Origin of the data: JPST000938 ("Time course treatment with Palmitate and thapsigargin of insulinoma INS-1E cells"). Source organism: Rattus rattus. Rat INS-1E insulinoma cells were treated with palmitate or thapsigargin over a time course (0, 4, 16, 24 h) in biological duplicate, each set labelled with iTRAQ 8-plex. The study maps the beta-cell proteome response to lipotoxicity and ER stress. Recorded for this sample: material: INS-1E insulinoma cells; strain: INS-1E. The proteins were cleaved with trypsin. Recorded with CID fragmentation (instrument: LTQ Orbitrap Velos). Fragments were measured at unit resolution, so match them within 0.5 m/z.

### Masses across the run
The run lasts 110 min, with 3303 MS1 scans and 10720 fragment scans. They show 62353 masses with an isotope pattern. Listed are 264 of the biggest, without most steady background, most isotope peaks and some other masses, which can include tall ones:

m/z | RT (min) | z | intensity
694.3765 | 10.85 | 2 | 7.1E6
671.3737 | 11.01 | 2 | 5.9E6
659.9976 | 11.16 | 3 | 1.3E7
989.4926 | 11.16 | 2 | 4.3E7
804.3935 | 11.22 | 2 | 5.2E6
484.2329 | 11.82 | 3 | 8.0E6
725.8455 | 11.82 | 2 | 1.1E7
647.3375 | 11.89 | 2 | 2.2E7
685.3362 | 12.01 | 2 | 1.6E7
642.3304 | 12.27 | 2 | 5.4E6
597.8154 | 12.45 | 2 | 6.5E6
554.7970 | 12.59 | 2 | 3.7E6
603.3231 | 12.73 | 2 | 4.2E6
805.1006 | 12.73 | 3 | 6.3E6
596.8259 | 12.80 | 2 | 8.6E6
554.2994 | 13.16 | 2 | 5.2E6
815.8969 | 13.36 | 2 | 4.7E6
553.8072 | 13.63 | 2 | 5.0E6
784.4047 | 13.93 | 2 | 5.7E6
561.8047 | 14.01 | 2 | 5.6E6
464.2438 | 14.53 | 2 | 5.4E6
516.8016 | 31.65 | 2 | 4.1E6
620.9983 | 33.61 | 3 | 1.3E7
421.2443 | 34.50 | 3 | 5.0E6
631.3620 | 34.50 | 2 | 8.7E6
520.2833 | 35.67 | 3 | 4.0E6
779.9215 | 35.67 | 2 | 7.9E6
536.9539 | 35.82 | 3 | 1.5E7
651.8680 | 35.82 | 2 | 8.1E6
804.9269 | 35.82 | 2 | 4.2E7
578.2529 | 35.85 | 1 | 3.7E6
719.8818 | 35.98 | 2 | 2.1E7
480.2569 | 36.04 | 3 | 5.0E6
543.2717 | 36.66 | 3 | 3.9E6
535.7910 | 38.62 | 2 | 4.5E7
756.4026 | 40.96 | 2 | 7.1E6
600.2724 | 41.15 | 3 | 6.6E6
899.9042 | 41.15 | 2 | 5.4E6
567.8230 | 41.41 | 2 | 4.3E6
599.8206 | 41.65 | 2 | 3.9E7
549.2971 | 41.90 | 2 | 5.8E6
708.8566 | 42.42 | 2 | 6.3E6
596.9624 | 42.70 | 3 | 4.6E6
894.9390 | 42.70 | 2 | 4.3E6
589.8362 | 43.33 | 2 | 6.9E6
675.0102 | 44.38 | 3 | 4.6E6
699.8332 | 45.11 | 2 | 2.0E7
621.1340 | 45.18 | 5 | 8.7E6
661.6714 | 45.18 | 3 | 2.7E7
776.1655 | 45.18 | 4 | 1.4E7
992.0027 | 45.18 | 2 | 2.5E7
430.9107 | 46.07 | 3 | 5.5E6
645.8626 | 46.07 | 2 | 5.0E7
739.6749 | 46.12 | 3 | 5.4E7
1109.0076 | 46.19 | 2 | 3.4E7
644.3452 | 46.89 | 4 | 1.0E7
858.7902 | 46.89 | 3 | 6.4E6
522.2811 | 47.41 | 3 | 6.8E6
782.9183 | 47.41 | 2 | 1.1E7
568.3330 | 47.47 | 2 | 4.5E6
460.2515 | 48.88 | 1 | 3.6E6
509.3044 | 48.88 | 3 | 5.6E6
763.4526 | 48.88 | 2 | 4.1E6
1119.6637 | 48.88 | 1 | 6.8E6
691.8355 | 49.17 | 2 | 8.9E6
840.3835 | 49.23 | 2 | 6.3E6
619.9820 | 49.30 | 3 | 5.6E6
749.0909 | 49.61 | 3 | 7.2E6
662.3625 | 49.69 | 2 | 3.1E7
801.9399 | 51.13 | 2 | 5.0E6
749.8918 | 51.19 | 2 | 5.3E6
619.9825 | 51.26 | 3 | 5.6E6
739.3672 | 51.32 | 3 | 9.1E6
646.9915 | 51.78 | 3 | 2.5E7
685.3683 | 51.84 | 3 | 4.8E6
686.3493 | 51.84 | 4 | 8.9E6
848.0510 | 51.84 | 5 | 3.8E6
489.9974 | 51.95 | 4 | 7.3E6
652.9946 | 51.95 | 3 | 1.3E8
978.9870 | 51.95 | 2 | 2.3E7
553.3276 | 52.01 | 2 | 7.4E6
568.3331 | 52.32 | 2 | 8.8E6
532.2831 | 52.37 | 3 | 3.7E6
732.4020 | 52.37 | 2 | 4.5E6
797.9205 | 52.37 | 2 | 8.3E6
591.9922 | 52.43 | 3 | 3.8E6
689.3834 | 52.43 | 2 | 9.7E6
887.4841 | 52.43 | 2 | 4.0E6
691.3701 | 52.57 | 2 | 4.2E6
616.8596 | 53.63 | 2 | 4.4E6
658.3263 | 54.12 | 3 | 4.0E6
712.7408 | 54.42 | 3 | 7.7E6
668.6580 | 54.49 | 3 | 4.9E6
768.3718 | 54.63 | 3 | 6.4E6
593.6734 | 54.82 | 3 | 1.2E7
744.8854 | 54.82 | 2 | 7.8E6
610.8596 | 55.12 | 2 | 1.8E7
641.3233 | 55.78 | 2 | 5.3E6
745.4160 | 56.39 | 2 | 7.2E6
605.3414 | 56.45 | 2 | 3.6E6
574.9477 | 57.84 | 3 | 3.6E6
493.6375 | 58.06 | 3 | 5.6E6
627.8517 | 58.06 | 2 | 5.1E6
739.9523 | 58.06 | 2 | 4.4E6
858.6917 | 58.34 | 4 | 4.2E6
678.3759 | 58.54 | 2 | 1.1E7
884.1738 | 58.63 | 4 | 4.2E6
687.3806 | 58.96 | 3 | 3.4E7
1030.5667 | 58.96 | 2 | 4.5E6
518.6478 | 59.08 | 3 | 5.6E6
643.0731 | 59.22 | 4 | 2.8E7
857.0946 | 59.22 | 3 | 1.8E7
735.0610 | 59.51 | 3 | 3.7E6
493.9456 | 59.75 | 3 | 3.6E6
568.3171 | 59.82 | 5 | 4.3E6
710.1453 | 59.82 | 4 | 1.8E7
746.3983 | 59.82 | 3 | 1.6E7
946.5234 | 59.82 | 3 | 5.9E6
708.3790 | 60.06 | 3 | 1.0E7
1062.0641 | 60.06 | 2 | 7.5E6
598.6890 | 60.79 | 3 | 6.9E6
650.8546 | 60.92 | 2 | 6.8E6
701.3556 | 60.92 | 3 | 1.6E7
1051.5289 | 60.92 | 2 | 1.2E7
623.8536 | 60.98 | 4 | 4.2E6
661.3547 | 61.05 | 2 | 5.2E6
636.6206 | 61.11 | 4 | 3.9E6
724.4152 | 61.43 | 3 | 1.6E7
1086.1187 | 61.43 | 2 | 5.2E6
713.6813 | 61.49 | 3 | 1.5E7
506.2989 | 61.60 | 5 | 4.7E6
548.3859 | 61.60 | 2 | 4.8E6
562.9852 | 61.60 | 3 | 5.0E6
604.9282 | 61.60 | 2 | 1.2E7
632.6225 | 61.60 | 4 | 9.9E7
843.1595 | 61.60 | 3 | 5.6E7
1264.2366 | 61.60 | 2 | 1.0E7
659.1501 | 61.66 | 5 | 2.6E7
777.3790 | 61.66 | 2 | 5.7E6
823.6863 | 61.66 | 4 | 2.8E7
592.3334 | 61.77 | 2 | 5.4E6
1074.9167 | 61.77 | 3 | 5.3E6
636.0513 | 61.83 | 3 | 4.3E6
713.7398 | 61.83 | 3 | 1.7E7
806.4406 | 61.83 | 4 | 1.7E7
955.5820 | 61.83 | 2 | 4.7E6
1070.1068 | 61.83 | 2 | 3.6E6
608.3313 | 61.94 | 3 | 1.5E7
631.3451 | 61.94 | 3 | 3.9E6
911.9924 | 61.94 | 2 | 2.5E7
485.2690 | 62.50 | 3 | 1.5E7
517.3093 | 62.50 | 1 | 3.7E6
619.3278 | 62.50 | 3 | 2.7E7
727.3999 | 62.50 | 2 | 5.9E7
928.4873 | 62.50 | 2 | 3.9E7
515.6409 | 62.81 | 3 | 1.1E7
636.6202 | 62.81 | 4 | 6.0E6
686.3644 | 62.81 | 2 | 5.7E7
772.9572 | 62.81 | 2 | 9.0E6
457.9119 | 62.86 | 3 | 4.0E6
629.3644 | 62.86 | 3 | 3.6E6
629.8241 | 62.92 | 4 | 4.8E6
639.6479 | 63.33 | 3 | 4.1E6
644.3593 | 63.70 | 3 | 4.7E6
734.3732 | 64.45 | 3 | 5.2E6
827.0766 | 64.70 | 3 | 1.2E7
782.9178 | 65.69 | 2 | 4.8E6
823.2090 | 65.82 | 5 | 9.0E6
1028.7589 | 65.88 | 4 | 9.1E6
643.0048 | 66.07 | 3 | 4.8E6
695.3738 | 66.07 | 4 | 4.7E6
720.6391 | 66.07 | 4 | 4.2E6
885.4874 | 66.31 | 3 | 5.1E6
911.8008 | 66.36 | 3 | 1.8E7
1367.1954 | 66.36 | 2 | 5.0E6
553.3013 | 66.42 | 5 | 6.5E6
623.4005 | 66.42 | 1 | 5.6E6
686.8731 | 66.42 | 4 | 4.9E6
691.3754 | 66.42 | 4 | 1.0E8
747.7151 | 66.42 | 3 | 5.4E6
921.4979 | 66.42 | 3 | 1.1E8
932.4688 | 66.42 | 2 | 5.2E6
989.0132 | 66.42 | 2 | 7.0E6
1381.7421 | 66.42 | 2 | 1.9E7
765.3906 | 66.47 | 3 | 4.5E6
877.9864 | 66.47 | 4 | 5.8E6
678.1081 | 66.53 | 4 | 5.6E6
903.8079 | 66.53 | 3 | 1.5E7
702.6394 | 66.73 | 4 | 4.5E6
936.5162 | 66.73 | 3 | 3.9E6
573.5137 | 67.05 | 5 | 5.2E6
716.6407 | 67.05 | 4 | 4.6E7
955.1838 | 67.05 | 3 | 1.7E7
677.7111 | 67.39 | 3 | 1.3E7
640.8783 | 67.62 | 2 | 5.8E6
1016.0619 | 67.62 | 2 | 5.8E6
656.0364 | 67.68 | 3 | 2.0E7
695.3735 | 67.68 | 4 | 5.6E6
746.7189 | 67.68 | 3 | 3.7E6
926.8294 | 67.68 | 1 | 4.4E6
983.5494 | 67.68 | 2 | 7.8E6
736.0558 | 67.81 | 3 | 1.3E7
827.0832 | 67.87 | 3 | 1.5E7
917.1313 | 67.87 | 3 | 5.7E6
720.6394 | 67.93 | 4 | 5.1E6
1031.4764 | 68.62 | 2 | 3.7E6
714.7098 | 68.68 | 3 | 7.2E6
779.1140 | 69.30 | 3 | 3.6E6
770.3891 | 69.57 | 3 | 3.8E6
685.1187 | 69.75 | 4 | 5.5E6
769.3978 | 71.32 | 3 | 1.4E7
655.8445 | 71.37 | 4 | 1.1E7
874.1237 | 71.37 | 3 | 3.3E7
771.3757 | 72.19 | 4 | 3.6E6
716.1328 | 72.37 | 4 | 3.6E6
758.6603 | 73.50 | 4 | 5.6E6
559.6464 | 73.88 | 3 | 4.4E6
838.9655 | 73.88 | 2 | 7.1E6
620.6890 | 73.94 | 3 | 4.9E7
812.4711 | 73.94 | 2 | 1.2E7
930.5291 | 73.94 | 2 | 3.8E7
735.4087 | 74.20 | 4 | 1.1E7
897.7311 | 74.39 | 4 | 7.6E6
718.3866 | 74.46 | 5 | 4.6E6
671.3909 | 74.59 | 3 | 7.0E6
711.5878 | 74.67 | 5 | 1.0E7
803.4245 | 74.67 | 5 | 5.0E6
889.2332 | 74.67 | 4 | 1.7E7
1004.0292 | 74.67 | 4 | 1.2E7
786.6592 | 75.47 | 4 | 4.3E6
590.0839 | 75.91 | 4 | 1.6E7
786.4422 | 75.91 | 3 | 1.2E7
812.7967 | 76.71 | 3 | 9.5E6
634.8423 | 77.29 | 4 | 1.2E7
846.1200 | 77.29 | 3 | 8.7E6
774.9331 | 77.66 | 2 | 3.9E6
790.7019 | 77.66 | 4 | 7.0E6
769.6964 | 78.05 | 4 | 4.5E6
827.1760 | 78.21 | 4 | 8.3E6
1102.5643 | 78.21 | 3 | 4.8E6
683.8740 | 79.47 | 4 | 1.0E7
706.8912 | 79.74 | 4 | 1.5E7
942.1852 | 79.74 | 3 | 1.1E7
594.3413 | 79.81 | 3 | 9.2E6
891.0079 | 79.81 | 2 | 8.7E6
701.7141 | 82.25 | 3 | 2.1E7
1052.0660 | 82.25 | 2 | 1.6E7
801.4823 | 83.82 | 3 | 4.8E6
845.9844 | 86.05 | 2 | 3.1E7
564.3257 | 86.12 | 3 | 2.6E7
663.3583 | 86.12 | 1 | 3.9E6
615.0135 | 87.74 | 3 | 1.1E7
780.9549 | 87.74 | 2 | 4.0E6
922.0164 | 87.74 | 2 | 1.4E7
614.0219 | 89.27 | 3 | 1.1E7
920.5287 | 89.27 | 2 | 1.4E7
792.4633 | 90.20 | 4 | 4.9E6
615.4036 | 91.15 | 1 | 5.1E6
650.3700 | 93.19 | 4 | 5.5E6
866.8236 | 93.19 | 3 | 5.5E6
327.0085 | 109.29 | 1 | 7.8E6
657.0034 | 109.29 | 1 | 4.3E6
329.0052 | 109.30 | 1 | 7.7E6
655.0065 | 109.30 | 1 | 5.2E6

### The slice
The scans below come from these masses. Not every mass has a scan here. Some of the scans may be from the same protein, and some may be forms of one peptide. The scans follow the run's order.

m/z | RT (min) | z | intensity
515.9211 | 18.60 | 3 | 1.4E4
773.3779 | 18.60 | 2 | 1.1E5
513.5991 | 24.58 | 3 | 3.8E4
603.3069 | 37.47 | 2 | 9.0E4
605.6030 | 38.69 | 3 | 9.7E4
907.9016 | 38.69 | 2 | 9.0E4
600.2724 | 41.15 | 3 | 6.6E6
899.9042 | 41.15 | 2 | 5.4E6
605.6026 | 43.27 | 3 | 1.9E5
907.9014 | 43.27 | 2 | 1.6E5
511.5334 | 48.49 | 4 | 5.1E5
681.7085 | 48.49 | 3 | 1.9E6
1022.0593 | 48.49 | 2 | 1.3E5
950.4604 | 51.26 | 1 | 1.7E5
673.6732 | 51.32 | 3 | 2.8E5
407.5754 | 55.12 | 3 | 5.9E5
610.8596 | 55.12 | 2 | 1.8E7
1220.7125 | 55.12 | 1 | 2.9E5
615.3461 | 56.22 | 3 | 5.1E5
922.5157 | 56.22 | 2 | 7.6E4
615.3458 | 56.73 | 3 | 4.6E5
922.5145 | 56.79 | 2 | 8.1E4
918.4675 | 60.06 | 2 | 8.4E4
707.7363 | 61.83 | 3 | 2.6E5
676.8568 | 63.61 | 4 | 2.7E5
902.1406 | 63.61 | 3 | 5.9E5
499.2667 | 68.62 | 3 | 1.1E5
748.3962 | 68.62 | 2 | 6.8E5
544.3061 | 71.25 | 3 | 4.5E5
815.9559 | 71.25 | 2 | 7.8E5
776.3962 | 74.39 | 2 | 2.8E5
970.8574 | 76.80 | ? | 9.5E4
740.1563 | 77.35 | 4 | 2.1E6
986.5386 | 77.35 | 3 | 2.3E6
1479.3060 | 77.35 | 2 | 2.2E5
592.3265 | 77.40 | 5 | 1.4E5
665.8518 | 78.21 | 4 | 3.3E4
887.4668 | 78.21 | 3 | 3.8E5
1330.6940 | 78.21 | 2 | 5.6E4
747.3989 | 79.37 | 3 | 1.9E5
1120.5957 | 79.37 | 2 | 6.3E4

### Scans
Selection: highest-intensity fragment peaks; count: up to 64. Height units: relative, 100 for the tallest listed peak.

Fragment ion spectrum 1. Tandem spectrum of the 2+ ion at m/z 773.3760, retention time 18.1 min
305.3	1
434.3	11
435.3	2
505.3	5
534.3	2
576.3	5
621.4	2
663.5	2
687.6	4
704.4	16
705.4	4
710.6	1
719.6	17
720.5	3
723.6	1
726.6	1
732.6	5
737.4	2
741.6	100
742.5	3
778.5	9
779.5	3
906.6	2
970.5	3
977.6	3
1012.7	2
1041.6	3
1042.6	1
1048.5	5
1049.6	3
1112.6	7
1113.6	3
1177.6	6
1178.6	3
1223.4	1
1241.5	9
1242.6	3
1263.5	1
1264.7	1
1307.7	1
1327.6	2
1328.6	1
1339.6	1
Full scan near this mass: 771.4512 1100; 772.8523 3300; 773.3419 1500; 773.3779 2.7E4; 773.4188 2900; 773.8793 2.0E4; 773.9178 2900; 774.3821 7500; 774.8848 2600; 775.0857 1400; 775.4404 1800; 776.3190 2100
Peak identities: b1 = 434.3, b5 = 778.5, y10 = 1112.6, b2 = 505.3, b3 = 576.3, y9 = 1041.6, b5 iso1 = 779.5, y8 = 970.5, y10 iso1 = 1113.6, y5 = 621.4, y4 = 534.3, b1 iso1 = 435.3, y9 iso1 = 1042.6
Leading candidate: (itraq8)-EAASDM(ox)SPYVR (high)
From: AP-3 complex subunit beta (Ap3b2, A0ABK0LE23, Rattus norvegicus)

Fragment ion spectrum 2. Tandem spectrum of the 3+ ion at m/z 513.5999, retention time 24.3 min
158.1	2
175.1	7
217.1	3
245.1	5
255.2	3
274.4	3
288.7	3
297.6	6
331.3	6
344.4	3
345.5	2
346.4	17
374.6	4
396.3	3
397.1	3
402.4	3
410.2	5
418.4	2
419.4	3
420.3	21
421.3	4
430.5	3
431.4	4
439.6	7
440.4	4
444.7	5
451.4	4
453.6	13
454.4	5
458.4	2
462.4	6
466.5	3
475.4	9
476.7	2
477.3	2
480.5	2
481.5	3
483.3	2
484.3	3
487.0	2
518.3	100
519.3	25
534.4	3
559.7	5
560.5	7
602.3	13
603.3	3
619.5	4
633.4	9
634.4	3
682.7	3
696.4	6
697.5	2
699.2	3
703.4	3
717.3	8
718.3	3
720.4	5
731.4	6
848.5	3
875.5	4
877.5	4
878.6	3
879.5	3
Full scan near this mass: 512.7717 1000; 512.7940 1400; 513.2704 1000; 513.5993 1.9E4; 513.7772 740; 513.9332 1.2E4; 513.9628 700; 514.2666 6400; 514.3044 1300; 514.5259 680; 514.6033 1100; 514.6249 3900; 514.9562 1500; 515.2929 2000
Peak identities: y4 = 518.3, y4 iso1 = 519.3, b1 = 420.3, b3++ = 346.4, b6++ = 453.6, y5 = 633.4, y1 = 175.1, b4-NH3 = 731.4, y6 = 720.4, y7++ = 396.3, y8 = 848.5, y5 iso1 = 634.4
Leading candidate: (itraq8)-DRN(deam)GASDPFVR (very high)
From: RAS p21 protein activator 4 (Rasa4, D3ZQH9, Rattus norvegicus)

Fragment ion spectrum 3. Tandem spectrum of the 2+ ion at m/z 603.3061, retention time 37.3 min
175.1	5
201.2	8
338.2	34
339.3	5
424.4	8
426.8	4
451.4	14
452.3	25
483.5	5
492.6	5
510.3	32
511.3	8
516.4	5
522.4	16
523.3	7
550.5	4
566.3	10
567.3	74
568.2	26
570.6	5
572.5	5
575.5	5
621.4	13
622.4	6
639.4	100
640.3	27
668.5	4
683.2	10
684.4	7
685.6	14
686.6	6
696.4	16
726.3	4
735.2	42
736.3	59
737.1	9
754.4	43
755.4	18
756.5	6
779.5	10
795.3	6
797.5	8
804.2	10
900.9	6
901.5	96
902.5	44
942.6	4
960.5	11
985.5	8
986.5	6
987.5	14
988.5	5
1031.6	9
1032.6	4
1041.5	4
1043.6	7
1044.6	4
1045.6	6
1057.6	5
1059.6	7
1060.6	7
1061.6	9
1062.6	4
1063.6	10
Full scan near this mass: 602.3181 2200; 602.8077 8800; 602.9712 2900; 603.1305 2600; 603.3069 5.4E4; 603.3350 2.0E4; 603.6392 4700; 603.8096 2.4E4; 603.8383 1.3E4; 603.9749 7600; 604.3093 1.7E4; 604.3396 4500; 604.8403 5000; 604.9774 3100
Peak identities: y5 = 639.4, b2 = 567.3, y6 = 754.4, y4 = 510.3, y5 iso1 = 640.3, b2 iso1 = 568.2, b1 = 452.3, y6 iso1 = 755.4, b3 = 696.4, y5-H2O = 621.4, b5 = 960.5, b4-H2O = 779.5, b6 = 1031.6, b4 = 797.5, y4 iso1 = 511.3, a1 = 424.4, y1 = 175.1, a3 = 668.5, b6 iso1 = 1032.6, b5-H2O = 942.6
Leading candidate: (itraq8)-FDETYAR (very high)
From: Ectonucleoside triphosphate diphosphohydrolase 3 (Entpd3, A0A0G2K5S7, Rattus norvegicus)

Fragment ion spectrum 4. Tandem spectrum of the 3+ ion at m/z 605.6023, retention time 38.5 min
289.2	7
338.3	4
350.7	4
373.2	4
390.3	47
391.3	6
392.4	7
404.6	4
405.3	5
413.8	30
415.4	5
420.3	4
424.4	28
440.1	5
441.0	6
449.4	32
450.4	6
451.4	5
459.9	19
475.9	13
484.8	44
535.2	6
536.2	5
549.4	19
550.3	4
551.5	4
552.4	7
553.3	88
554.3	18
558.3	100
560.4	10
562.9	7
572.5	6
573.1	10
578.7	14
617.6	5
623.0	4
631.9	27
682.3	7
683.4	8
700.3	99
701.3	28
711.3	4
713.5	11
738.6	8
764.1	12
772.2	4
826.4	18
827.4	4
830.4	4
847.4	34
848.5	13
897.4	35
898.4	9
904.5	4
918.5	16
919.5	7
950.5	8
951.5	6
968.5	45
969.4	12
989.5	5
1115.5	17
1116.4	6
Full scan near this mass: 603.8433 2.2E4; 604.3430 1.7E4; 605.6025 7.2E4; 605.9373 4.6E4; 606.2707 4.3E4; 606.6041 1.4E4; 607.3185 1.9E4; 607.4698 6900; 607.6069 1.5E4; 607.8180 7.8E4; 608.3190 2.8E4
Peak identities: b7++ = 558.3, y5 = 700.3, y4 = 553.3, y3 = 390.3, b6 = 968.5, b6++ = 484.8, b5 = 897.4, y6 = 847.4, b5++ = 449.4, b4++ = 413.8, y6++ = 424.4, y5 iso1 = 701.3, b8++ = 631.9, b7-H2O++ = 549.4, y7++ = 459.9, b4 = 826.4, y4 iso1 = 554.3, b7 = 1115.5, y7 = 918.5, y6 iso1 = 848.5, b6-H2O++ = 475.9, b6 iso1 = 969.4, b10++ = 764.1, b9++ = 713.5, b5 iso1 = 898.4, b6-H2O = 950.5, a3 or y5-NH3 = 683.4, y7 iso1 = 919.5, y2 = 289.2, b7 iso1 = 1116.4, y3 iso1 = 391.3, y4-H2O = 535.2, y8 = 989.5, b3 = 711.3, y6-NH3 = 830.4, y5++ = 350.7, y3-NH3 = 373.2, b4 iso1 = 827.4
Leading candidate: (itraq8)-EM(diox)NDAAM(ox)FYTNR (high)
From: Adenylyl cyclase-associated protein 1 (Cap1, Q08163, Rattus norvegicus)

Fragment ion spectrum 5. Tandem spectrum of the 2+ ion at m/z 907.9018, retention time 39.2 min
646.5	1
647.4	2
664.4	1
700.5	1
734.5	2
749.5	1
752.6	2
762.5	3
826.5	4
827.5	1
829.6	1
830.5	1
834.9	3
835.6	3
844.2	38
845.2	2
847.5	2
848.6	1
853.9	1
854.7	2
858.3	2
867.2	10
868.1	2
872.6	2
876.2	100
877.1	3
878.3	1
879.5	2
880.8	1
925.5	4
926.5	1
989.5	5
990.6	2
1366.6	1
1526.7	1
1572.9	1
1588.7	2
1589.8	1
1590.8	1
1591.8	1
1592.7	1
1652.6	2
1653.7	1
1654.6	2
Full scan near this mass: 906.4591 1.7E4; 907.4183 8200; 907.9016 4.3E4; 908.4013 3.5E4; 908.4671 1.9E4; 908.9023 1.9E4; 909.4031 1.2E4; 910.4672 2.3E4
Peak identities: y8 = 989.5, b4 = 826.5, y8 iso1 = 990.6, b4 iso1 = 827.5
Leading candidate: (itraq8)-EM(diox)NDAAM(ox)FYTNR (low)
From: Adenylyl cyclase-associated protein 1 (Cap1, Q08163, Rattus norvegicus), if the peptide is right

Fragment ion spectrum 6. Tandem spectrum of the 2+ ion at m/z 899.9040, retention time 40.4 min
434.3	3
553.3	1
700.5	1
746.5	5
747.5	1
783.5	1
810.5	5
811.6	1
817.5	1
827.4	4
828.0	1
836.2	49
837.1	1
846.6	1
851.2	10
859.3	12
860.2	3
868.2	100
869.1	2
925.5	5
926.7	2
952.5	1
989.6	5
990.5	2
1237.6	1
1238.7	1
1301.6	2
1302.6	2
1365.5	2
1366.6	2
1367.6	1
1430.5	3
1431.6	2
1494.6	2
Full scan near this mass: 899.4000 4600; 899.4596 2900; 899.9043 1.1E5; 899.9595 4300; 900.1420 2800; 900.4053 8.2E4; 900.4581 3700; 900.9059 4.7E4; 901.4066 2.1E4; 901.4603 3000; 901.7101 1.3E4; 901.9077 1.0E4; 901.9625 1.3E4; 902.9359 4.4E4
Relative to scan 4, this peptide measures about 15.99 Da lighter. The peaks in common include scan 4's y5 and y8. Shifted by that mass: that scan's b4 to 810.5, b6 to 952.5.
Peak identities: b4 = 810.5, y8 = 989.6, b1 = 434.3, y8 iso1 = 990.5, b4 iso1 = 811.6, y5 = 700.5, b6 = 952.5
Leading candidate: (itraq8)-EM(ox)NDAAM(ox)FYTNR (high)
From: Adenylyl cyclase-associated protein 1 (Cap1, Q08163, Rattus norvegicus)

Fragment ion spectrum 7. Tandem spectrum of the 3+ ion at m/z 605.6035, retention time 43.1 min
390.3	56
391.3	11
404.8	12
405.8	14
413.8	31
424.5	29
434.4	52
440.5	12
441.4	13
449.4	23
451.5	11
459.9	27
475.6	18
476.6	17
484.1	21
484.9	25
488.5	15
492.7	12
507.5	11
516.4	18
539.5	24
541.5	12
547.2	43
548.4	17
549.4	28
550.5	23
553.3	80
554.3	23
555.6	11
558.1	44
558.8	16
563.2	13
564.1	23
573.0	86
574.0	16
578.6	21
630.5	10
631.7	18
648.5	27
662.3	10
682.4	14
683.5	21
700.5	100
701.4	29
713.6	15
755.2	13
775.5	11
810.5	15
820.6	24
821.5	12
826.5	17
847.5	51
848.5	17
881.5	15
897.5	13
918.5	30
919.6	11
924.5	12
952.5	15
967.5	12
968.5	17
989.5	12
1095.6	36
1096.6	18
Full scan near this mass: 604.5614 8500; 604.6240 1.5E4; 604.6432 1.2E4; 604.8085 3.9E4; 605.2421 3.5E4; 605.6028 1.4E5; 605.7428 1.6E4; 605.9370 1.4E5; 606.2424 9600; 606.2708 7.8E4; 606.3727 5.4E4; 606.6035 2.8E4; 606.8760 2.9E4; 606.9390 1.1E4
Same precursor as scan 4, but 5 min later. Recurring here: scan 4's y3, y4, y5, y6, y6++, y7, y7++ and y8.
Peak identities: y5 = 700.5, y4 = 553.3, y3 = 390.3, b1 = 434.4, y6 = 847.5, b7++ = 558.1, b4++ = 413.8, y7 = 918.5, y6++ = 424.5, y5 iso1 = 701.4, y7++ = 459.9, b6++ = 484.9, y4 iso1 = 554.3, y6 iso1 = 848.5, b4 = 826.5, b6 = 968.5, b9++ = 713.6, y5-H2O or y11-H2O++ = 682.4, b5 = 897.5, y8 = 989.5, y7 iso1 = 919.6, y3 iso1 = 391.3
Leading candidate: (itraq8)-EM(diox)NDAAM(ox)FYTNR (high)
From: Adenylyl cyclase-associated protein 1 (Cap1, Q08163, Rattus norvegicus)

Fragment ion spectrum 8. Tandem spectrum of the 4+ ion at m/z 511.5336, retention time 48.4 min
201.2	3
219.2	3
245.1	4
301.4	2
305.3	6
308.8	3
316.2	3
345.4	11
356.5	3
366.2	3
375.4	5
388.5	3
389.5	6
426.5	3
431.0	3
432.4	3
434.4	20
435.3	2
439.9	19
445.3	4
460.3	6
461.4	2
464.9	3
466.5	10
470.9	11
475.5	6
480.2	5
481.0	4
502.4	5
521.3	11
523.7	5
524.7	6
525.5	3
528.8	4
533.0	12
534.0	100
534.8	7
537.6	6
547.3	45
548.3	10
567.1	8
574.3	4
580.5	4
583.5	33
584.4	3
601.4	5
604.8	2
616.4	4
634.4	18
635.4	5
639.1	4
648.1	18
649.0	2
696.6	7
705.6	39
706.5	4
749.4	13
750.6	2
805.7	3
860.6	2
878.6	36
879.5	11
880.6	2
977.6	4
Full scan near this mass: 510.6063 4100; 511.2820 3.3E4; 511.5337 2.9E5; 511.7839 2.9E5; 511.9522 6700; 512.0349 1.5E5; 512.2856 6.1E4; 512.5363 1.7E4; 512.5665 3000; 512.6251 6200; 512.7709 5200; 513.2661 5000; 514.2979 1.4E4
Peak identities: y7++ = 534.0, y5 = 547.3, y10++ = 705.6, b5 = 878.6, y8++ = 583.5, b1 = 434.4, b5++ = 439.9, y9++ = 648.1, b3 = 634.4, b4 = 749.4, b7++ = 533.0, b5 iso1 = 879.5, b2 = 521.3, y3 = 345.4, y10+++ = 470.9, y5 iso1 = 548.3, y4 = 460.3, b3 iso1 = 635.4, b6 = 977.6, b3-H2O = 616.4, y12++ = 805.7, y4 iso1 = 461.4, b1 iso1 = 435.3, b4 iso1 = 750.6
Leading candidate: (itraq8)-ESLDEVSK(itraq8)SDLGR (very high)
From: Mitochondrial import inner membrane translocase subunit TIM44 (Timm44, O35094, Rattus norvegicus)

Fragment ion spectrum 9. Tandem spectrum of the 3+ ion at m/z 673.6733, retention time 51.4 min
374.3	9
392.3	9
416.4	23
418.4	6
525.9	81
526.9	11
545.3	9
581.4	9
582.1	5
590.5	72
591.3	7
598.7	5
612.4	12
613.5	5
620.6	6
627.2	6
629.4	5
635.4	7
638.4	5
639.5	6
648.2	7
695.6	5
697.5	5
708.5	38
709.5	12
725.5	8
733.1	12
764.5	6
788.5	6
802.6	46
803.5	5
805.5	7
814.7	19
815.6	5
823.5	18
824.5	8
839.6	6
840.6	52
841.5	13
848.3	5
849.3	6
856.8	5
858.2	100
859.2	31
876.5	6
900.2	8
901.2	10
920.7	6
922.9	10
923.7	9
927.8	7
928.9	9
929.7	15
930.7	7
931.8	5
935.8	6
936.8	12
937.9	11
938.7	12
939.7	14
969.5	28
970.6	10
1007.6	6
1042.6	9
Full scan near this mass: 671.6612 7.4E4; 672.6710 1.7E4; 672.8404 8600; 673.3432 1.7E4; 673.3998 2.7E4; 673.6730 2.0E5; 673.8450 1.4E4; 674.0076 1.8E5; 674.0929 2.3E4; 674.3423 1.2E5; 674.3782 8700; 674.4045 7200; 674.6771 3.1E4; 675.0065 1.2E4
Peak identities: y8++ = 525.9, y9++ = 590.5, b5 = 840.6, b11++ = 802.6, y5 = 708.5, b6 = 969.5, y3 = 416.4, y13++ = 814.7, y6 = 823.5, b5 iso1 = 841.5, y12++ = 733.1, y5 iso1 = 709.5, b3 = 612.4, b6 iso1 = 970.6, y9-H2O++ = 581.4, b1 = 392.3, y4 = 545.3, y6 iso1 = 824.5, b4 = 725.5, b3 iso1 = 613.5, a4 = 697.5
Leading candidate: (itraq8)-SYGIDEARDYEIQR (very high)
From: Focal adhesion kinase 1 (Ptk2, A0A8L2Q4U8, Rattus norvegicus)

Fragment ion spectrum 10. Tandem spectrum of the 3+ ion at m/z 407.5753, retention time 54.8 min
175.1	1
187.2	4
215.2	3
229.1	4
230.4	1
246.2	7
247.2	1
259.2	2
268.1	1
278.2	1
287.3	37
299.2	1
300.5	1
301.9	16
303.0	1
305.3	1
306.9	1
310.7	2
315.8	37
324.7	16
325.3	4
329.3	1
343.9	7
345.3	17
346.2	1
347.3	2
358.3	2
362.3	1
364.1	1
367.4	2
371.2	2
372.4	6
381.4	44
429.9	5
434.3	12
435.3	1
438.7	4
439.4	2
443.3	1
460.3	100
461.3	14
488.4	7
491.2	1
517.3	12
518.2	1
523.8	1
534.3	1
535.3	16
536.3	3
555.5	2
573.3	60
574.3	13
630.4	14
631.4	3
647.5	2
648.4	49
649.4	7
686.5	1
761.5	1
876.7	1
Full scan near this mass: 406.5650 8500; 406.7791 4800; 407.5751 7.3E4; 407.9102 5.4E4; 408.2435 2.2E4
Peak identities: y4 = 460.3, y5 = 573.3, b3 = 648.4, b4++ = 381.4, y5++ = 287.3, y3 = 345.3, b2 = 535.3, b3++ = 324.7, b3-H2O = 630.4, y4 iso1 = 461.3, y5 iso1 = 574.3, b1 = 434.3, b2-H2O = 517.3, b3 iso1 = 649.4, y2 = 246.2, y6++ = 343.9, b6++ = 488.4, b4-H2O++ = 372.4, b5-H2O++ = 429.9, b5++ = 438.7, y2-NH3 = 229.1, b2 iso1 = 536.3, b3-H2O iso1 = 631.4, b2-H2O iso1 = 518.2, b1 iso1 = 435.3
Leading candidate: (itraq8)-ETLIDVAR (very high)
From: T-complex protein 1 subunit zeta (Cct6a, F7ELS2, Rattus norvegicus)

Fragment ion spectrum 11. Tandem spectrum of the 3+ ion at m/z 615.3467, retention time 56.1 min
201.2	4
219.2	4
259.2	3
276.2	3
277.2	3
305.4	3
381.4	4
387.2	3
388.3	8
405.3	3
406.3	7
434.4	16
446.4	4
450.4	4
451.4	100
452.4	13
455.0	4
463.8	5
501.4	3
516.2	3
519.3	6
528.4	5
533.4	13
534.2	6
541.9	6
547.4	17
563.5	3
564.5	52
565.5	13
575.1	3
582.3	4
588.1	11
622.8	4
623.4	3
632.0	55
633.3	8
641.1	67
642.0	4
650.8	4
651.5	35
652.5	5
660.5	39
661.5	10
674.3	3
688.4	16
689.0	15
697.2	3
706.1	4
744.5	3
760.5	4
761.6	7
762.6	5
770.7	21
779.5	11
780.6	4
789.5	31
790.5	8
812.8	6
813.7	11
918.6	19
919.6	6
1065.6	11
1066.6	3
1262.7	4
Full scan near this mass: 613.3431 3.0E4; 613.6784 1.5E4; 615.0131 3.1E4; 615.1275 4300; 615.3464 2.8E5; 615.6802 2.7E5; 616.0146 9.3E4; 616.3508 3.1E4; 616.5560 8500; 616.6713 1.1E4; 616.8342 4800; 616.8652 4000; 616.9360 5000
Peak identities: y1 = 451.4, b8++ = 641.1, b8-H2O++ = 632.0, y2 = 564.5, b3 = 660.5, y3 = 651.5, b4 = 789.5, b5 = 918.6, b2 = 547.4, b1 = 434.4, b9-H2O++ = 688.4, b6++ = 533.4, y2 iso1 = 565.5, y1 iso1 = 452.4, y4 = 779.5, b6 = 1065.6, b3 iso1 = 661.5, b4 iso1 = 790.5, a1 = 406.3, b5 iso1 = 919.6, y6++ = 528.4, y3 iso1 = 652.5, y5++ = 463.8, b8-H2O = 1262.7, y9++ = 706.1, y4 iso1 = 780.6, b6 iso1 = 1066.6
Leading candidate: (itraq8)-ELLEEM(ox)QSLK(itraq8) (very high)
From: Serine/threonine-protein kinase MRCK beta (Cdc42bpb, Q7TT49, Rattus norvegicus)

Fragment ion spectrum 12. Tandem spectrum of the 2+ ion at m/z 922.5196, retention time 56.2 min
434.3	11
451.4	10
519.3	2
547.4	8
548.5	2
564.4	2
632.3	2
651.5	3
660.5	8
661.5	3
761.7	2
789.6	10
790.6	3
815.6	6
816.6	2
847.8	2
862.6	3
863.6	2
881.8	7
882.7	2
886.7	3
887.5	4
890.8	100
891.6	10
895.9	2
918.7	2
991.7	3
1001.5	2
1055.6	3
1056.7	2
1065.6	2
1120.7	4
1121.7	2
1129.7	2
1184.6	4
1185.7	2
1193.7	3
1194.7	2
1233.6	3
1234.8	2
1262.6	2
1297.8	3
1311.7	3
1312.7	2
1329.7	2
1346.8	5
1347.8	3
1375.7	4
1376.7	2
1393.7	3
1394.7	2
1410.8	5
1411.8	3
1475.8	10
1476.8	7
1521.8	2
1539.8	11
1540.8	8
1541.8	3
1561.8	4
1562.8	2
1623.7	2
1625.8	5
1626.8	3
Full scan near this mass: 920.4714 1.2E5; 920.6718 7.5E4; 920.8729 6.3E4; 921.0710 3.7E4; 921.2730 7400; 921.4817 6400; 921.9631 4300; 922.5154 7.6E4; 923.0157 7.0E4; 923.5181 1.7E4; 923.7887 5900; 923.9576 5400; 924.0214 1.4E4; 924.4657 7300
Same neutral mass as scan 11, in a different charge state and at about the same time. The peaks in common include scan 11's b1, b2, b3, b4, b6, y1, y2 and y3.
Peak identities: b1 = 434.3, b4 = 789.6, y1 = 451.4, b3 = 660.5, b2 = 547.4, y9 = 1410.8, y7 = 1184.6, b9-H2O = 1375.7, y6 = 1055.6, y9 iso1 = 1411.8, b4 iso1 = 790.6, b7 = 1193.7, y8 = 1297.8, b9 = 1393.7, y3 = 651.5, b3 iso1 = 661.5, y2 = 564.4, b6 = 1065.6, b2 iso1 = 548.5, y6 iso1 = 1056.7, b7 iso1 = 1194.7, y7 iso1 = 1185.7, b9 iso1 = 1394.7
Leading candidate: (itraq8)-ELLEEM(ox)QSLK(itraq8) (very high)
From: Serine/threonine-protein kinase MRCK beta (Cdc42bpb, Q7TT49, Rattus norvegicus)

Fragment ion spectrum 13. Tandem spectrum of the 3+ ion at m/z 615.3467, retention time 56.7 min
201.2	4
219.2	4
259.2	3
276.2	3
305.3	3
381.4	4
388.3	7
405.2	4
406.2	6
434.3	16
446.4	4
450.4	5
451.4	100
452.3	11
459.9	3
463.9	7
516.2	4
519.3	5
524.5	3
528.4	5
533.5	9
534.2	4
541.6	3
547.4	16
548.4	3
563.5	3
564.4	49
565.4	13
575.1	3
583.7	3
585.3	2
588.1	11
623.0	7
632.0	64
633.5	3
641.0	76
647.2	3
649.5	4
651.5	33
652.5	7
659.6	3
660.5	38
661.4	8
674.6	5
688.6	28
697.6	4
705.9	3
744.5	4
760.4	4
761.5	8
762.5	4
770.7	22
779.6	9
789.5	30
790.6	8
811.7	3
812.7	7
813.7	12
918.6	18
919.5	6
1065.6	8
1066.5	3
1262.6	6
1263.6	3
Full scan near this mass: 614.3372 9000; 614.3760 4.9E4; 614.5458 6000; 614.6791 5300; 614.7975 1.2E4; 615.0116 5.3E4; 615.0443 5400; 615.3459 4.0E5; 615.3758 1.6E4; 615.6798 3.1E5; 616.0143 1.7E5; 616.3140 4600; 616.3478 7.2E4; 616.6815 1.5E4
Same precursor as scan 11. The peaks in common include scan 11's b8++, y1, y2, y3, y4, y5++, y6++ and y9++.
Peak identities: y1 = 451.4, b8++ = 641.0, b8-H2O++ = 632.0, y2 = 564.4, b3 = 660.5, y3 = 651.5, b4 = 789.5, b9-H2O++ = 688.6, b5 = 918.6, b1 = 434.3, b2 = 547.4, y2 iso1 = 565.4, y1 iso1 = 452.3, y4 = 779.6, b6++ = 533.5, b6 = 1065.6, b3 iso1 = 661.4, b4 iso1 = 790.6, y3 iso1 = 652.5, y5++ = 463.9, b5 iso1 = 919.5, y6++ = 528.4, y8++ = 649.5, b5++ = 459.9, y3-H2O = 633.5, b6 iso1 = 1066.5, b2 iso1 = 548.4, y9++ = 705.9
Leading candidate: (itraq8)-ELLEEM(ox)QSLK(itraq8) (very high)
From: Serine/threonine-protein kinase MRCK beta (Cdc42bpb, Q7TT49, Rattus norvegicus)

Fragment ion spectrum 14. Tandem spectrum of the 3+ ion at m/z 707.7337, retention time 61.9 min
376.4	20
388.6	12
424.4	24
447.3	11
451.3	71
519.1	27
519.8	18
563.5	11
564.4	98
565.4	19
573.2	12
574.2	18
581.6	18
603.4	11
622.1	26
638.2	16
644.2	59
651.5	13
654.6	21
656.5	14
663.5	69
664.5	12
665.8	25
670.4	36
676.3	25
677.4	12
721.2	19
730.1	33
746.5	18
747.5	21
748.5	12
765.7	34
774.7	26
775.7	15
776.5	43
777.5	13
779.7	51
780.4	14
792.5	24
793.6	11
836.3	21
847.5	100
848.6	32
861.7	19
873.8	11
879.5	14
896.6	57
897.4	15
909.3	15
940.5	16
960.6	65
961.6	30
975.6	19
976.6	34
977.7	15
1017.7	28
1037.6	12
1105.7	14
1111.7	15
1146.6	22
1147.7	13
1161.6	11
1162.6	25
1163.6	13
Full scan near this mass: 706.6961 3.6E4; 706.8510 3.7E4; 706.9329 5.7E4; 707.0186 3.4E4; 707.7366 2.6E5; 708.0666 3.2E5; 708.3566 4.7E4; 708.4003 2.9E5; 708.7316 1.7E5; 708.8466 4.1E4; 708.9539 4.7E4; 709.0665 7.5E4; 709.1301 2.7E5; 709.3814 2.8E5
Peak identities: b10-H2O++ = 564.4, y1 = 451.3, y5 = 976.6, b11++ = 622.1, b5 = 774.7, y7 = 1146.6, b14++ = 836.3, b1 = 376.4, b8 = 975.6, y7++ = 574.2, y5 iso1 = 977.7, b5 iso1 = 775.7, y4 = 879.5, y7 iso1 = 1147.7, y14++ = 873.8
Leading candidate: (itraq8)-ALGVESGGGLPQYHK(itraq8) (low)
From: [F-actin]-monooxygenase MICAL1 (Mical1, D3ZBP4, Rattus norvegicus), if the peptide is right

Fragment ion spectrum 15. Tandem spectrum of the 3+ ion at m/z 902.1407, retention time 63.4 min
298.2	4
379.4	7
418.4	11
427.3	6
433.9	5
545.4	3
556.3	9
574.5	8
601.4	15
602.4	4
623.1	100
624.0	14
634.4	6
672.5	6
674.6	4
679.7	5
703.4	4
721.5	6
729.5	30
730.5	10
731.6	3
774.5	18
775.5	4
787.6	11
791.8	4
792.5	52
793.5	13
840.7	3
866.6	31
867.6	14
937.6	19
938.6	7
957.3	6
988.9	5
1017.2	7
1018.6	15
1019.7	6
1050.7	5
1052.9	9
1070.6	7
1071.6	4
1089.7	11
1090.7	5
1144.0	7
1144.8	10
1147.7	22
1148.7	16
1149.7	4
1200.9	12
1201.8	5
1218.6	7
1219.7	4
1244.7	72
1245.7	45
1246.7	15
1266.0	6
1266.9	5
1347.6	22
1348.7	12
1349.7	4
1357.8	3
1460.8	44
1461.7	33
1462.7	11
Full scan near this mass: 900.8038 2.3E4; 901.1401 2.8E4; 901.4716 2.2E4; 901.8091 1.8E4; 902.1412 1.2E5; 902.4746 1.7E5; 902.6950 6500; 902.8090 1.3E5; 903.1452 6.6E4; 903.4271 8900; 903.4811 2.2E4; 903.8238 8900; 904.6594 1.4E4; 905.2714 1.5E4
Peak identities: y12++ = 623.1, y12 = 1244.7, b5 = 792.5, y12 iso1 = 1245.7, b11 = 1460.8, b11 iso1 = 1461.7, y8 = 866.6, y7 = 729.5, y11 = 1147.7, b10 = 1347.6, y9 = 937.6, b5-H2O = 774.5, y11 iso1 = 1148.7, b7 = 1018.6, y5 = 601.4, y8 iso1 = 867.6, b5 iso1 = 793.5, b10 iso1 = 1348.7, b1 = 418.4, b8 = 1089.7, y7 iso1 = 730.5, b18++ = 1052.9, y11++ = 574.5, b17++ = 1017.2, y9 iso1 = 938.6, b9 = 1218.6, b4 = 721.5, y6 = 672.5, b7 iso1 = 1019.7, b22++ = 1266.0, b3 = 634.4, y18++ = 957.3, y10 = 1050.7, y13++ = 679.7, b8 iso1 = 1090.7, y8++ = 433.9, b4-H2O = 703.4, b5-H2O iso1 = 775.5, y5 iso1 = 602.4, b9 iso1 = 1219.7, y13 = 1357.8
Leading candidate: (itraq8)-ISESAPEAEELPPIAHGAPITDR (very high)
From: Protein IMPACT (Impact, Q5GFD9, Rattus norvegicus)

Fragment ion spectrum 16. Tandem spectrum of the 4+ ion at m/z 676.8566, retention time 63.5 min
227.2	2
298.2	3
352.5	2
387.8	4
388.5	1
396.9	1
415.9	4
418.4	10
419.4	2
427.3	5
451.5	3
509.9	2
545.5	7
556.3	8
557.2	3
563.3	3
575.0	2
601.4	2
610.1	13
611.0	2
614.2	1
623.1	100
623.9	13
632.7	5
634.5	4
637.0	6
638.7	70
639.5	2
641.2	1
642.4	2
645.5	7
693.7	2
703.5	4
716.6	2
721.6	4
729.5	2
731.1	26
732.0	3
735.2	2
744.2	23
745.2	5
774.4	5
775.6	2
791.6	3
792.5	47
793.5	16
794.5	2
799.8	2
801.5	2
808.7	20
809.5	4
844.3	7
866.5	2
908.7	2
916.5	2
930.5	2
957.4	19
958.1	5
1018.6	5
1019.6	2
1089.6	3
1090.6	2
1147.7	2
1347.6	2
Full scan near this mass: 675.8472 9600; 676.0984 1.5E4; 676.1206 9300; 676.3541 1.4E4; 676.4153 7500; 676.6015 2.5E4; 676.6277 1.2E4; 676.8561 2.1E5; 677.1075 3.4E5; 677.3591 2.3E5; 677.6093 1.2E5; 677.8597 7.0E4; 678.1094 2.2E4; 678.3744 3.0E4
The same neutral mass as scan 15, at another charge and at about the same time. The peaks in common include that scan's b4, b5, b7, b8, y5, y11, y12++ and y18++.
Peak identities: y12++ = 623.1, y18+++ = 638.7, b5 = 792.5, b11++ = 731.1, y14++ = 744.2, y15++ = 808.7, y18++ = 957.4, b5 iso1 = 793.5, b9++ = 610.1, b1 = 418.4, y16++ = 844.3, b7 = 1018.6, b5-H2O = 774.4, b4-H2O = 703.5, b3 = 634.5, b4 = 721.6, b8 = 1089.6, b7 iso1 = 1019.6, b1 iso1 = 419.4, b5-H2O iso1 = 775.6, y5 = 601.4, y17++ = 908.7, b8 iso1 = 1090.6, y11 = 1147.7
Leading candidate: (itraq8)-ISESAPEAEELPPIAHGAPITDR (very high)
From: Protein IMPACT (Impact, Q5GFD9, Rattus norvegicus)

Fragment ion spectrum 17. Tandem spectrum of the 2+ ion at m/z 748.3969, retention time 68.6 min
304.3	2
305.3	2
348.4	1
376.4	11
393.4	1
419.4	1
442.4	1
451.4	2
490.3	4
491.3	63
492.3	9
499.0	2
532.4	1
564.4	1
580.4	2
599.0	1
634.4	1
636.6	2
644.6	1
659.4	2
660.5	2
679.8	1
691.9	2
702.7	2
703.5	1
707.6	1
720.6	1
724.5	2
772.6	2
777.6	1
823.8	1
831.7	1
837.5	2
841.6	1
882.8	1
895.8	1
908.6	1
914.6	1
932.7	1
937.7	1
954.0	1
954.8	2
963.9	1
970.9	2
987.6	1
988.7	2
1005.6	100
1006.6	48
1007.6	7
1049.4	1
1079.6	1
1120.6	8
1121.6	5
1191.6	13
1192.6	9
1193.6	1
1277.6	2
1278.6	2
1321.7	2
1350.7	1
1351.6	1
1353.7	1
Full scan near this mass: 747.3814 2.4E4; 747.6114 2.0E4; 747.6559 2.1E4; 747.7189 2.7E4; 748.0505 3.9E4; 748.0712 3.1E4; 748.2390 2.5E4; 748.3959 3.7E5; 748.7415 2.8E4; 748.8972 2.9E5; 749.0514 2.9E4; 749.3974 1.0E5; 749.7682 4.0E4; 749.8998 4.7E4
Peak identities: y8 = 1005.6, b2 = 491.3, y8 iso1 = 1006.6, b1 = 376.4, b2 iso1 = 492.3, y9 = 1120.6, y9 iso1 = 1121.6, y6 = 837.5, y8-NH3 = 988.7
Leading candidate: (itraq8)-ADPALC(cam)FLER (very high)
From: Chromodomain-helicase-DNA-binding protein 7 (Chd7, D3ZAP7, Rattus norvegicus)

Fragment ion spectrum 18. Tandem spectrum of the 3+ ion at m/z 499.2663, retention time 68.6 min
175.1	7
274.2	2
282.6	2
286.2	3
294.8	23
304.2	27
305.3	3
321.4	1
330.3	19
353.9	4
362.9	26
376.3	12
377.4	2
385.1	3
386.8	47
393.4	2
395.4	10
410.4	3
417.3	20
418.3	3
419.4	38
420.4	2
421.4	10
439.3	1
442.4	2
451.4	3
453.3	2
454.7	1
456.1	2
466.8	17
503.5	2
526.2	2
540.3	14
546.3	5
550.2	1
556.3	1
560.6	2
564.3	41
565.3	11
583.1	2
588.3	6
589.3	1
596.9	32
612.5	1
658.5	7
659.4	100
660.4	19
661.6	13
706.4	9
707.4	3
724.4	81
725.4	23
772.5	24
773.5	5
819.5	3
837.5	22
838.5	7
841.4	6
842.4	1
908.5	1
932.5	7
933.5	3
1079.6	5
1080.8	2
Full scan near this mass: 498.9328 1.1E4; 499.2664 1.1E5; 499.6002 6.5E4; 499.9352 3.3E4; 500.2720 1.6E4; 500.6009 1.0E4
Peak identities: b4 = 659.4, y5 = 724.4, b5++ = 386.8, y4 = 564.3, y6++ = 419.4, b8++ = 596.9, y2 = 304.2, y5++ = 362.9, b5 = 772.5, y5 iso1 = 725.4, b3++ = 294.8, y6 = 837.5, y3 = 417.3, b4 iso1 = 660.4, b4++ = 330.3, b6++ = 466.8, b7++ = 540.3, b1 = 376.3, y4 iso1 = 565.3, y5-H2O = 706.4, y6 iso1 = 838.5, b6 = 932.5, y1 = 175.1, b3 = 588.3, b7 = 1079.6, b5 iso1 = 773.5, y4-H2O = 546.3, b6 iso1 = 933.5, y2-H2O = 286.2, y3 iso1 = 418.3, y6-H2O++ = 410.4, y6-H2O = 819.5, b7 iso1 = 1080.8, b1 iso1 = 377.4, b3 iso1 = 589.3, y7 = 908.5
Leading candidate: (itraq8)-ADPALC(cam)FLER (very high)
From: Chromodomain-helicase-DNA-binding protein 7 (Chd7, D3ZAP7, Rattus norvegicus)

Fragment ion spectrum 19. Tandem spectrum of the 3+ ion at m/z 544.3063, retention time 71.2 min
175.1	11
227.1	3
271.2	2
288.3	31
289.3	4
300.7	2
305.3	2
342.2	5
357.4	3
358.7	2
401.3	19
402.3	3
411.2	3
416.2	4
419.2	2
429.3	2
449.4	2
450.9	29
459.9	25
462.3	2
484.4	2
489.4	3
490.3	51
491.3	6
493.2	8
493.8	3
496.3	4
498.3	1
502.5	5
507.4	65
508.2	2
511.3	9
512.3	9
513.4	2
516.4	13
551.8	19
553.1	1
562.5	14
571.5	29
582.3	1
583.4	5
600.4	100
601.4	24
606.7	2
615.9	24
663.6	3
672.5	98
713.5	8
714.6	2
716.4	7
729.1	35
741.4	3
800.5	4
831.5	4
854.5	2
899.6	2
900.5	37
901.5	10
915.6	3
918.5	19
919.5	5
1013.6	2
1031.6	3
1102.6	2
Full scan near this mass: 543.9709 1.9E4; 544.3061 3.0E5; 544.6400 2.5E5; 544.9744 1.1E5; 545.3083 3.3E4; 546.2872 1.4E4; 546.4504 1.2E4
Peak identities: y5 = 600.4, b11++ = 672.5, b8-H2O++ = 507.4, b3 = 490.3, b7-H2O = 900.5, b12++ = 729.1, y2 = 288.3, y10++ = 571.5, b7-H2O++ = 450.9, b7++ = 459.9, b10++ = 615.9, y5 iso1 = 601.4, b9++ = 551.8, b7 = 918.5, y10-H2O++ = 562.5, b8++ = 516.4, y1 = 175.1, b7-H2O iso1 = 901.5, y4-H2O = 511.3, y6 = 713.5, b5 = 716.4, b3 iso1 = 491.3, y5-NH3 = 583.4, b7 iso1 = 919.5, b6 = 831.5, b6++ = 416.2, y7 = 800.5, b8 = 1031.6, y8 = 915.6, y6++ = 357.4, y5++ = 300.7, y2-NH3 = 271.2, b2 = 419.2, b9 = 1102.6, y6 iso1 = 714.6
Leading candidate: (itraq8)-GGAPEDSLAQLLR (very high)
From: RAS p21 protein activator 4 (Rasa4, D3ZQH9, Rattus norvegicus)

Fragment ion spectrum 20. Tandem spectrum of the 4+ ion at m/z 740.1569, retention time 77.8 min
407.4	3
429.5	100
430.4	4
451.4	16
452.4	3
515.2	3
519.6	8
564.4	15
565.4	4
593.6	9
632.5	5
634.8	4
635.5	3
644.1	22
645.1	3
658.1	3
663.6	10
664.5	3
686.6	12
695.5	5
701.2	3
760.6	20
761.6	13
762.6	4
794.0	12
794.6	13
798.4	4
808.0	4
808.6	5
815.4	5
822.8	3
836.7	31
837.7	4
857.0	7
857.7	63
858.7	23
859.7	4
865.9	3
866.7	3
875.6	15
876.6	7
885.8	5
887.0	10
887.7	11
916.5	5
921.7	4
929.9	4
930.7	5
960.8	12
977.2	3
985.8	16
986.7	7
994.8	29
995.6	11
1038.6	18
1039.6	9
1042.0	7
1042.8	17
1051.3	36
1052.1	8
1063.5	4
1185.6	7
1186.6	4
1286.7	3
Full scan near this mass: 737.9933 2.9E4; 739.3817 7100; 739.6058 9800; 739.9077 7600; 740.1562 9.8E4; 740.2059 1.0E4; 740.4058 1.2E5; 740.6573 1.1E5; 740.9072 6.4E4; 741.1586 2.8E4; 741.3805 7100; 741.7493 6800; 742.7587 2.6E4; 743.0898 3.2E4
Peak identities: y5++ = 429.5, y5 = 857.7, b18++ = 1051.3, y14++ = 836.7, b17++ = 994.8, y5 iso1 = 858.7, b9++ = 644.1, y4 = 760.6, b7 = 1038.6, y1 = 451.4, b17-H2O++ = 985.8, b6 = 875.6, y2 = 564.4, y16++ = 960.8, b12++ = 794.0, y11++ = 686.6, y15++ = 887.0, y3 = 663.6, b7 iso1 = 1039.6, b8++ = 593.6, b2 = 519.6, b14-H2O++ = 857.0, b6 iso1 = 876.6, b3 = 632.5, y13++ = 808.0, y2 iso1 = 565.4, y3 iso1 = 664.5, y1 iso1 = 452.4, b9 = 1286.7, y10++ = 658.1
Leading candidate: (itraq8)-TLLEGGYFTGNEGSGAELPPVLK(itraq8) (very high)
From: DNA mismatch repair protein (Msh6, D4A0U9, Rattus norvegicus)

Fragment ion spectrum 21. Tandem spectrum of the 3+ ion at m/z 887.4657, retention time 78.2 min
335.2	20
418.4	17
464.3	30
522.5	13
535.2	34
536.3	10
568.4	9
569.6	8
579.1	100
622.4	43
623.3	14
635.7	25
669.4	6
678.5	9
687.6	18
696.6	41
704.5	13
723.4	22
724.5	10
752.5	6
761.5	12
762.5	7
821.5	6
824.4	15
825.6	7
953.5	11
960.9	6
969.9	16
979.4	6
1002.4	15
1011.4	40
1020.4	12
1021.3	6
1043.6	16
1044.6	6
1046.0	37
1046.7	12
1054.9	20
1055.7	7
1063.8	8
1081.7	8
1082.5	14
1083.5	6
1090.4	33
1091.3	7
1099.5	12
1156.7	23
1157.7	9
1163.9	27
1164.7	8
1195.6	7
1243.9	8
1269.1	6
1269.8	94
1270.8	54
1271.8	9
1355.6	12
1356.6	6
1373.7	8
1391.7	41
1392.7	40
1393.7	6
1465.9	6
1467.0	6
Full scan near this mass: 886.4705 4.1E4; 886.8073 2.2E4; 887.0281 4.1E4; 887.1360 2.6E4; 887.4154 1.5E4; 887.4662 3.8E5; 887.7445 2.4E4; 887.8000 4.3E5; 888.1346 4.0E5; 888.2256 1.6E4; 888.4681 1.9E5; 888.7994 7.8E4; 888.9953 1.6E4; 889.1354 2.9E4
Peak identities: b9++ = 579.1, b10 = 1269.8, b10 iso1 = 1270.8, y5 = 622.4, y12++ = 696.6, y12 = 1391.7, y12 iso1 = 1392.7, b17-H2O++ = 1011.4, y4 = 535.2, b19-H2O++ = 1090.4, y3 = 464.3, b20++ = 1163.9, b10++ = 635.7, b9 = 1156.7, y6 = 723.4, y2 = 335.2, b18-H2O++ = 1054.9, y12-H2O++ or b4-NH3 = 687.6, b1 = 418.4, b16++ = 969.9, b8 = 1043.6, y7 = 824.4, y9 = 1082.5, y5 iso1 = 623.3, b8++ = 522.5, b4 = 704.5, b19++ = 1099.5, b17++ = 1020.4, b5 = 761.5, y8 = 953.5, y6 iso1 = 724.5, y4 iso1 = 536.3, b9 iso1 = 1157.7, b18++ = 1063.8, y12-H2O = 1373.7, b21++ = 1243.9, y7 iso1 = 825.6, b5 iso1 = 762.5, y10 = 1195.6, y9 iso1 = 1083.5, b12 = 1465.9, y18++ = 979.4, b12 iso1 = 1467.0, b8 iso1 = 1044.6
Leading candidate: (itraq8)-LGTQGPGQLIPVIEETTSAEC(cam)R (very high)
From: RAS p21 protein activator 4 (Rasa4, D3ZQH9, Rattus norvegicus)

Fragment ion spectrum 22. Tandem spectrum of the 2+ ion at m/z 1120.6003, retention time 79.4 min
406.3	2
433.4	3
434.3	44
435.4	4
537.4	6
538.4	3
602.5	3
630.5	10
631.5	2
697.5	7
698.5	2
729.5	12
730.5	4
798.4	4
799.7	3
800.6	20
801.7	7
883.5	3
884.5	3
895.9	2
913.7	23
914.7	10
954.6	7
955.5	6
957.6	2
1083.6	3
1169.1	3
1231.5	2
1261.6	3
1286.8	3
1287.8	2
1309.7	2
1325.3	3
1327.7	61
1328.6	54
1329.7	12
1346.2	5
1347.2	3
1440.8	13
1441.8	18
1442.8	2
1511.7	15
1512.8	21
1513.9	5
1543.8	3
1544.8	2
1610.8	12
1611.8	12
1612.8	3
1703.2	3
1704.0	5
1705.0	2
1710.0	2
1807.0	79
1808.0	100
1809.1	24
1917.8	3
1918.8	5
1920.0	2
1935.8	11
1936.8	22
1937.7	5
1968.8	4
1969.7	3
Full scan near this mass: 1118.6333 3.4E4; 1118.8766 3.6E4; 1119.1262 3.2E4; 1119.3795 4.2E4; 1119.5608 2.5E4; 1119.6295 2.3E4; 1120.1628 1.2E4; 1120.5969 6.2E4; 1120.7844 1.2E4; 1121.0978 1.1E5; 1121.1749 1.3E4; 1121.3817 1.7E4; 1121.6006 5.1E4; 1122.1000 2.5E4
Peak identities: y16 iso1 = 1808.0, y16 = 1807.0, y11 = 1327.7, y11 iso1 = 1328.6, b1 = 434.3, b6 = 913.7, b5 = 800.6, y13 = 1511.7, y12 = 1440.8, y14 iso1 = 1611.8, b4 = 729.5, y14 = 1610.8, b6 iso1 = 914.7, b3 = 630.5, y8 = 954.6, b5 iso1 = 801.7, y5 = 697.5, b1 iso1 = 435.4, b4 iso1 = 730.5, y7 = 883.5, b9 = 1286.8, y9 = 1083.6, a3 = 602.5, b12 = 1543.8, a1 = 406.3, b3 iso1 = 631.5, y5 iso1 = 698.5, b12 iso1 = 1544.8, y15 = 1710.0, b9 iso1 = 1287.8, y11-H2O = 1309.7
Leading candidate: (itraq8)-EPVVALPFEAGEYYVPR (very high)
From: Protein BEX2 (Bex2, Q3MKQ1, Rattus norvegicus)

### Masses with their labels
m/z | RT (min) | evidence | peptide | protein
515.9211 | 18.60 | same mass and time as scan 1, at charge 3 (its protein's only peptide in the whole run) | (itraq8)-EAASDM(ox)SPYVR | Ap3b2 (rests on one peptide)
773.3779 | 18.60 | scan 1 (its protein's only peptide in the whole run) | (itraq8)-EAASDM(ox)SPYVR | Ap3b2 (rests on one peptide)
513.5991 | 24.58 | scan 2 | (itraq8)-DRN(deam)GASDPFVR | Rasa4
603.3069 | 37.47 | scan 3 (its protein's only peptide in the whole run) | (itraq8)-FDETYAR | Entpd3 (rests on one peptide)
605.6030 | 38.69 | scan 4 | (itraq8)-EM(diox)NDAAM(ox)FYTNR | Cap1
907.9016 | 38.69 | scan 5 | (itraq8)-EM(diox)NDAAM(ox)FYTNR (only a guess) | Cap1, if the peptide is right
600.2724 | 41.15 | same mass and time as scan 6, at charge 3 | (itraq8)-EM(ox)NDAAM(ox)FYTNR | Cap1
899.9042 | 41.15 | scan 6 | (itraq8)-EM(ox)NDAAM(ox)FYTNR | Cap1
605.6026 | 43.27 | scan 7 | (itraq8)-EM(diox)NDAAM(ox)FYTNR | Cap1
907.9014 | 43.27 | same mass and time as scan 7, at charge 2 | (itraq8)-EM(diox)NDAAM(ox)FYTNR | Cap1
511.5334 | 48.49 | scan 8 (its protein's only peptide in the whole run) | (itraq8)-ESLDEVSK(itraq8)SDLGR | Timm44 (rests on one peptide)
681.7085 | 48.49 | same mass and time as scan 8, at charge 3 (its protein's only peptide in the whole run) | (itraq8)-ESLDEVSK(itraq8)SDLGR | Timm44 (rests on one peptide)
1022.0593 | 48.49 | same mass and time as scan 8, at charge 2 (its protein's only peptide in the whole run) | (itraq8)-ESLDEVSK(itraq8)SDLGR | Timm44 (rests on one peptide)
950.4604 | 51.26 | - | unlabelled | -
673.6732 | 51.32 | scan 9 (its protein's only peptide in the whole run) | (itraq8)-SYGIDEARDYEIQR | Ptk2 (rests on one peptide)
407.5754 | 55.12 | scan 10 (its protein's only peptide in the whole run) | (itraq8)-ETLIDVAR | Cct6a (rests on one peptide)
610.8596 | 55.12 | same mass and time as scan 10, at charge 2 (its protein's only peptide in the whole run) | (itraq8)-ETLIDVAR | Cct6a (rests on one peptide)
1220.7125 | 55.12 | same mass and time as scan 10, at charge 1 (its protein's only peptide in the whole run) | (itraq8)-ETLIDVAR | Cct6a (rests on one peptide)
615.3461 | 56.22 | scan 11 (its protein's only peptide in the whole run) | (itraq8)-ELLEEM(ox)QSLK(itraq8) | Cdc42bpb (rests on one peptide)
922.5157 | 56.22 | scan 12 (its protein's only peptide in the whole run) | (itraq8)-ELLEEM(ox)QSLK(itraq8) | Cdc42bpb (rests on one peptide)
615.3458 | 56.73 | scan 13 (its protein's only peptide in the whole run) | (itraq8)-ELLEEM(ox)QSLK(itraq8) | Cdc42bpb (rests on one peptide)
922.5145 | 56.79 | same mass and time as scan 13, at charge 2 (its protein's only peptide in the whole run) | (itraq8)-ELLEEM(ox)QSLK(itraq8) | Cdc42bpb (rests on one peptide)
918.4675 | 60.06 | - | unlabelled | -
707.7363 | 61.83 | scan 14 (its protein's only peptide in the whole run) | (itraq8)-ALGVESGGGLPQYHK(itraq8) (uncertain) | Mical1, if the peptide is right (rests on one peptide)
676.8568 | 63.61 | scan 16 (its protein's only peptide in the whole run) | (itraq8)-ISESAPEAEELPPIAHGAPITDR | Impact (rests on one peptide)
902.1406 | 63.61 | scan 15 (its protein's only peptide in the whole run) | (itraq8)-ISESAPEAEELPPIAHGAPITDR | Impact (rests on one peptide)
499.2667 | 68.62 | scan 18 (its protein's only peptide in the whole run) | (itraq8)-ADPALC(cam)FLER | Chd7 (rests on one peptide)
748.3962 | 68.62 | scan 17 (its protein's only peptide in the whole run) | (itraq8)-ADPALC(cam)FLER | Chd7 (rests on one peptide)
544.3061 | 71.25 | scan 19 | (itraq8)-GGAPEDSLAQLLR | Rasa4
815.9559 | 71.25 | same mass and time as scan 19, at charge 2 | (itraq8)-GGAPEDSLAQLLR | Rasa4
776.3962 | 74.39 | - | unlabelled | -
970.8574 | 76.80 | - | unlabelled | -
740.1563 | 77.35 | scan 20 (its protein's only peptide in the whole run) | (itraq8)-TLLEGGYFTGNEGSGAELPPVLK(itraq8) | Msh6 (rests on one peptide)
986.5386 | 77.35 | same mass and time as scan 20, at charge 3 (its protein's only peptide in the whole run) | (itraq8)-TLLEGGYFTGNEGSGAELPPVLK(itraq8) | Msh6 (rests on one peptide)
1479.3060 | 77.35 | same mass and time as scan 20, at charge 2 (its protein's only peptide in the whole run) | (itraq8)-TLLEGGYFTGNEGSGAELPPVLK(itraq8) | Msh6 (rests on one peptide)
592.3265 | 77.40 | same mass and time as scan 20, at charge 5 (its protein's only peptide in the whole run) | (itraq8)-TLLEGGYFTGNEGSGAELPPVLK(itraq8) | Msh6 (rests on one peptide)
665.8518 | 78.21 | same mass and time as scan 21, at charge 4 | (itraq8)-LGTQGPGQLIPVIEETTSAEC(cam)R | Rasa4
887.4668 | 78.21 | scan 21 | (itraq8)-LGTQGPGQLIPVIEETTSAEC(cam)R | Rasa4
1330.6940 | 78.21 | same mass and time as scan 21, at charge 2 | (itraq8)-LGTQGPGQLIPVIEETTSAEC(cam)R | Rasa4
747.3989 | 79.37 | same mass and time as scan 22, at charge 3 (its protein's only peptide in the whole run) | (itraq8)-EPVVALPFEAGEYYVPR | Bex2 (rests on one peptide)
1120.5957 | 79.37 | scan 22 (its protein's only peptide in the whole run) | (itraq8)-EPVVALPFEAGEYYVPR | Bex2 (rests on one peptide)

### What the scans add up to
- Scans 2, 19 and 21: 3 peptides of RAS p21 protein activator 4 (Rasa4, D3ZQH9, Rattus norvegicus). These scans cover residues 215-225, 347-368 and 828-840 of its 869 residues.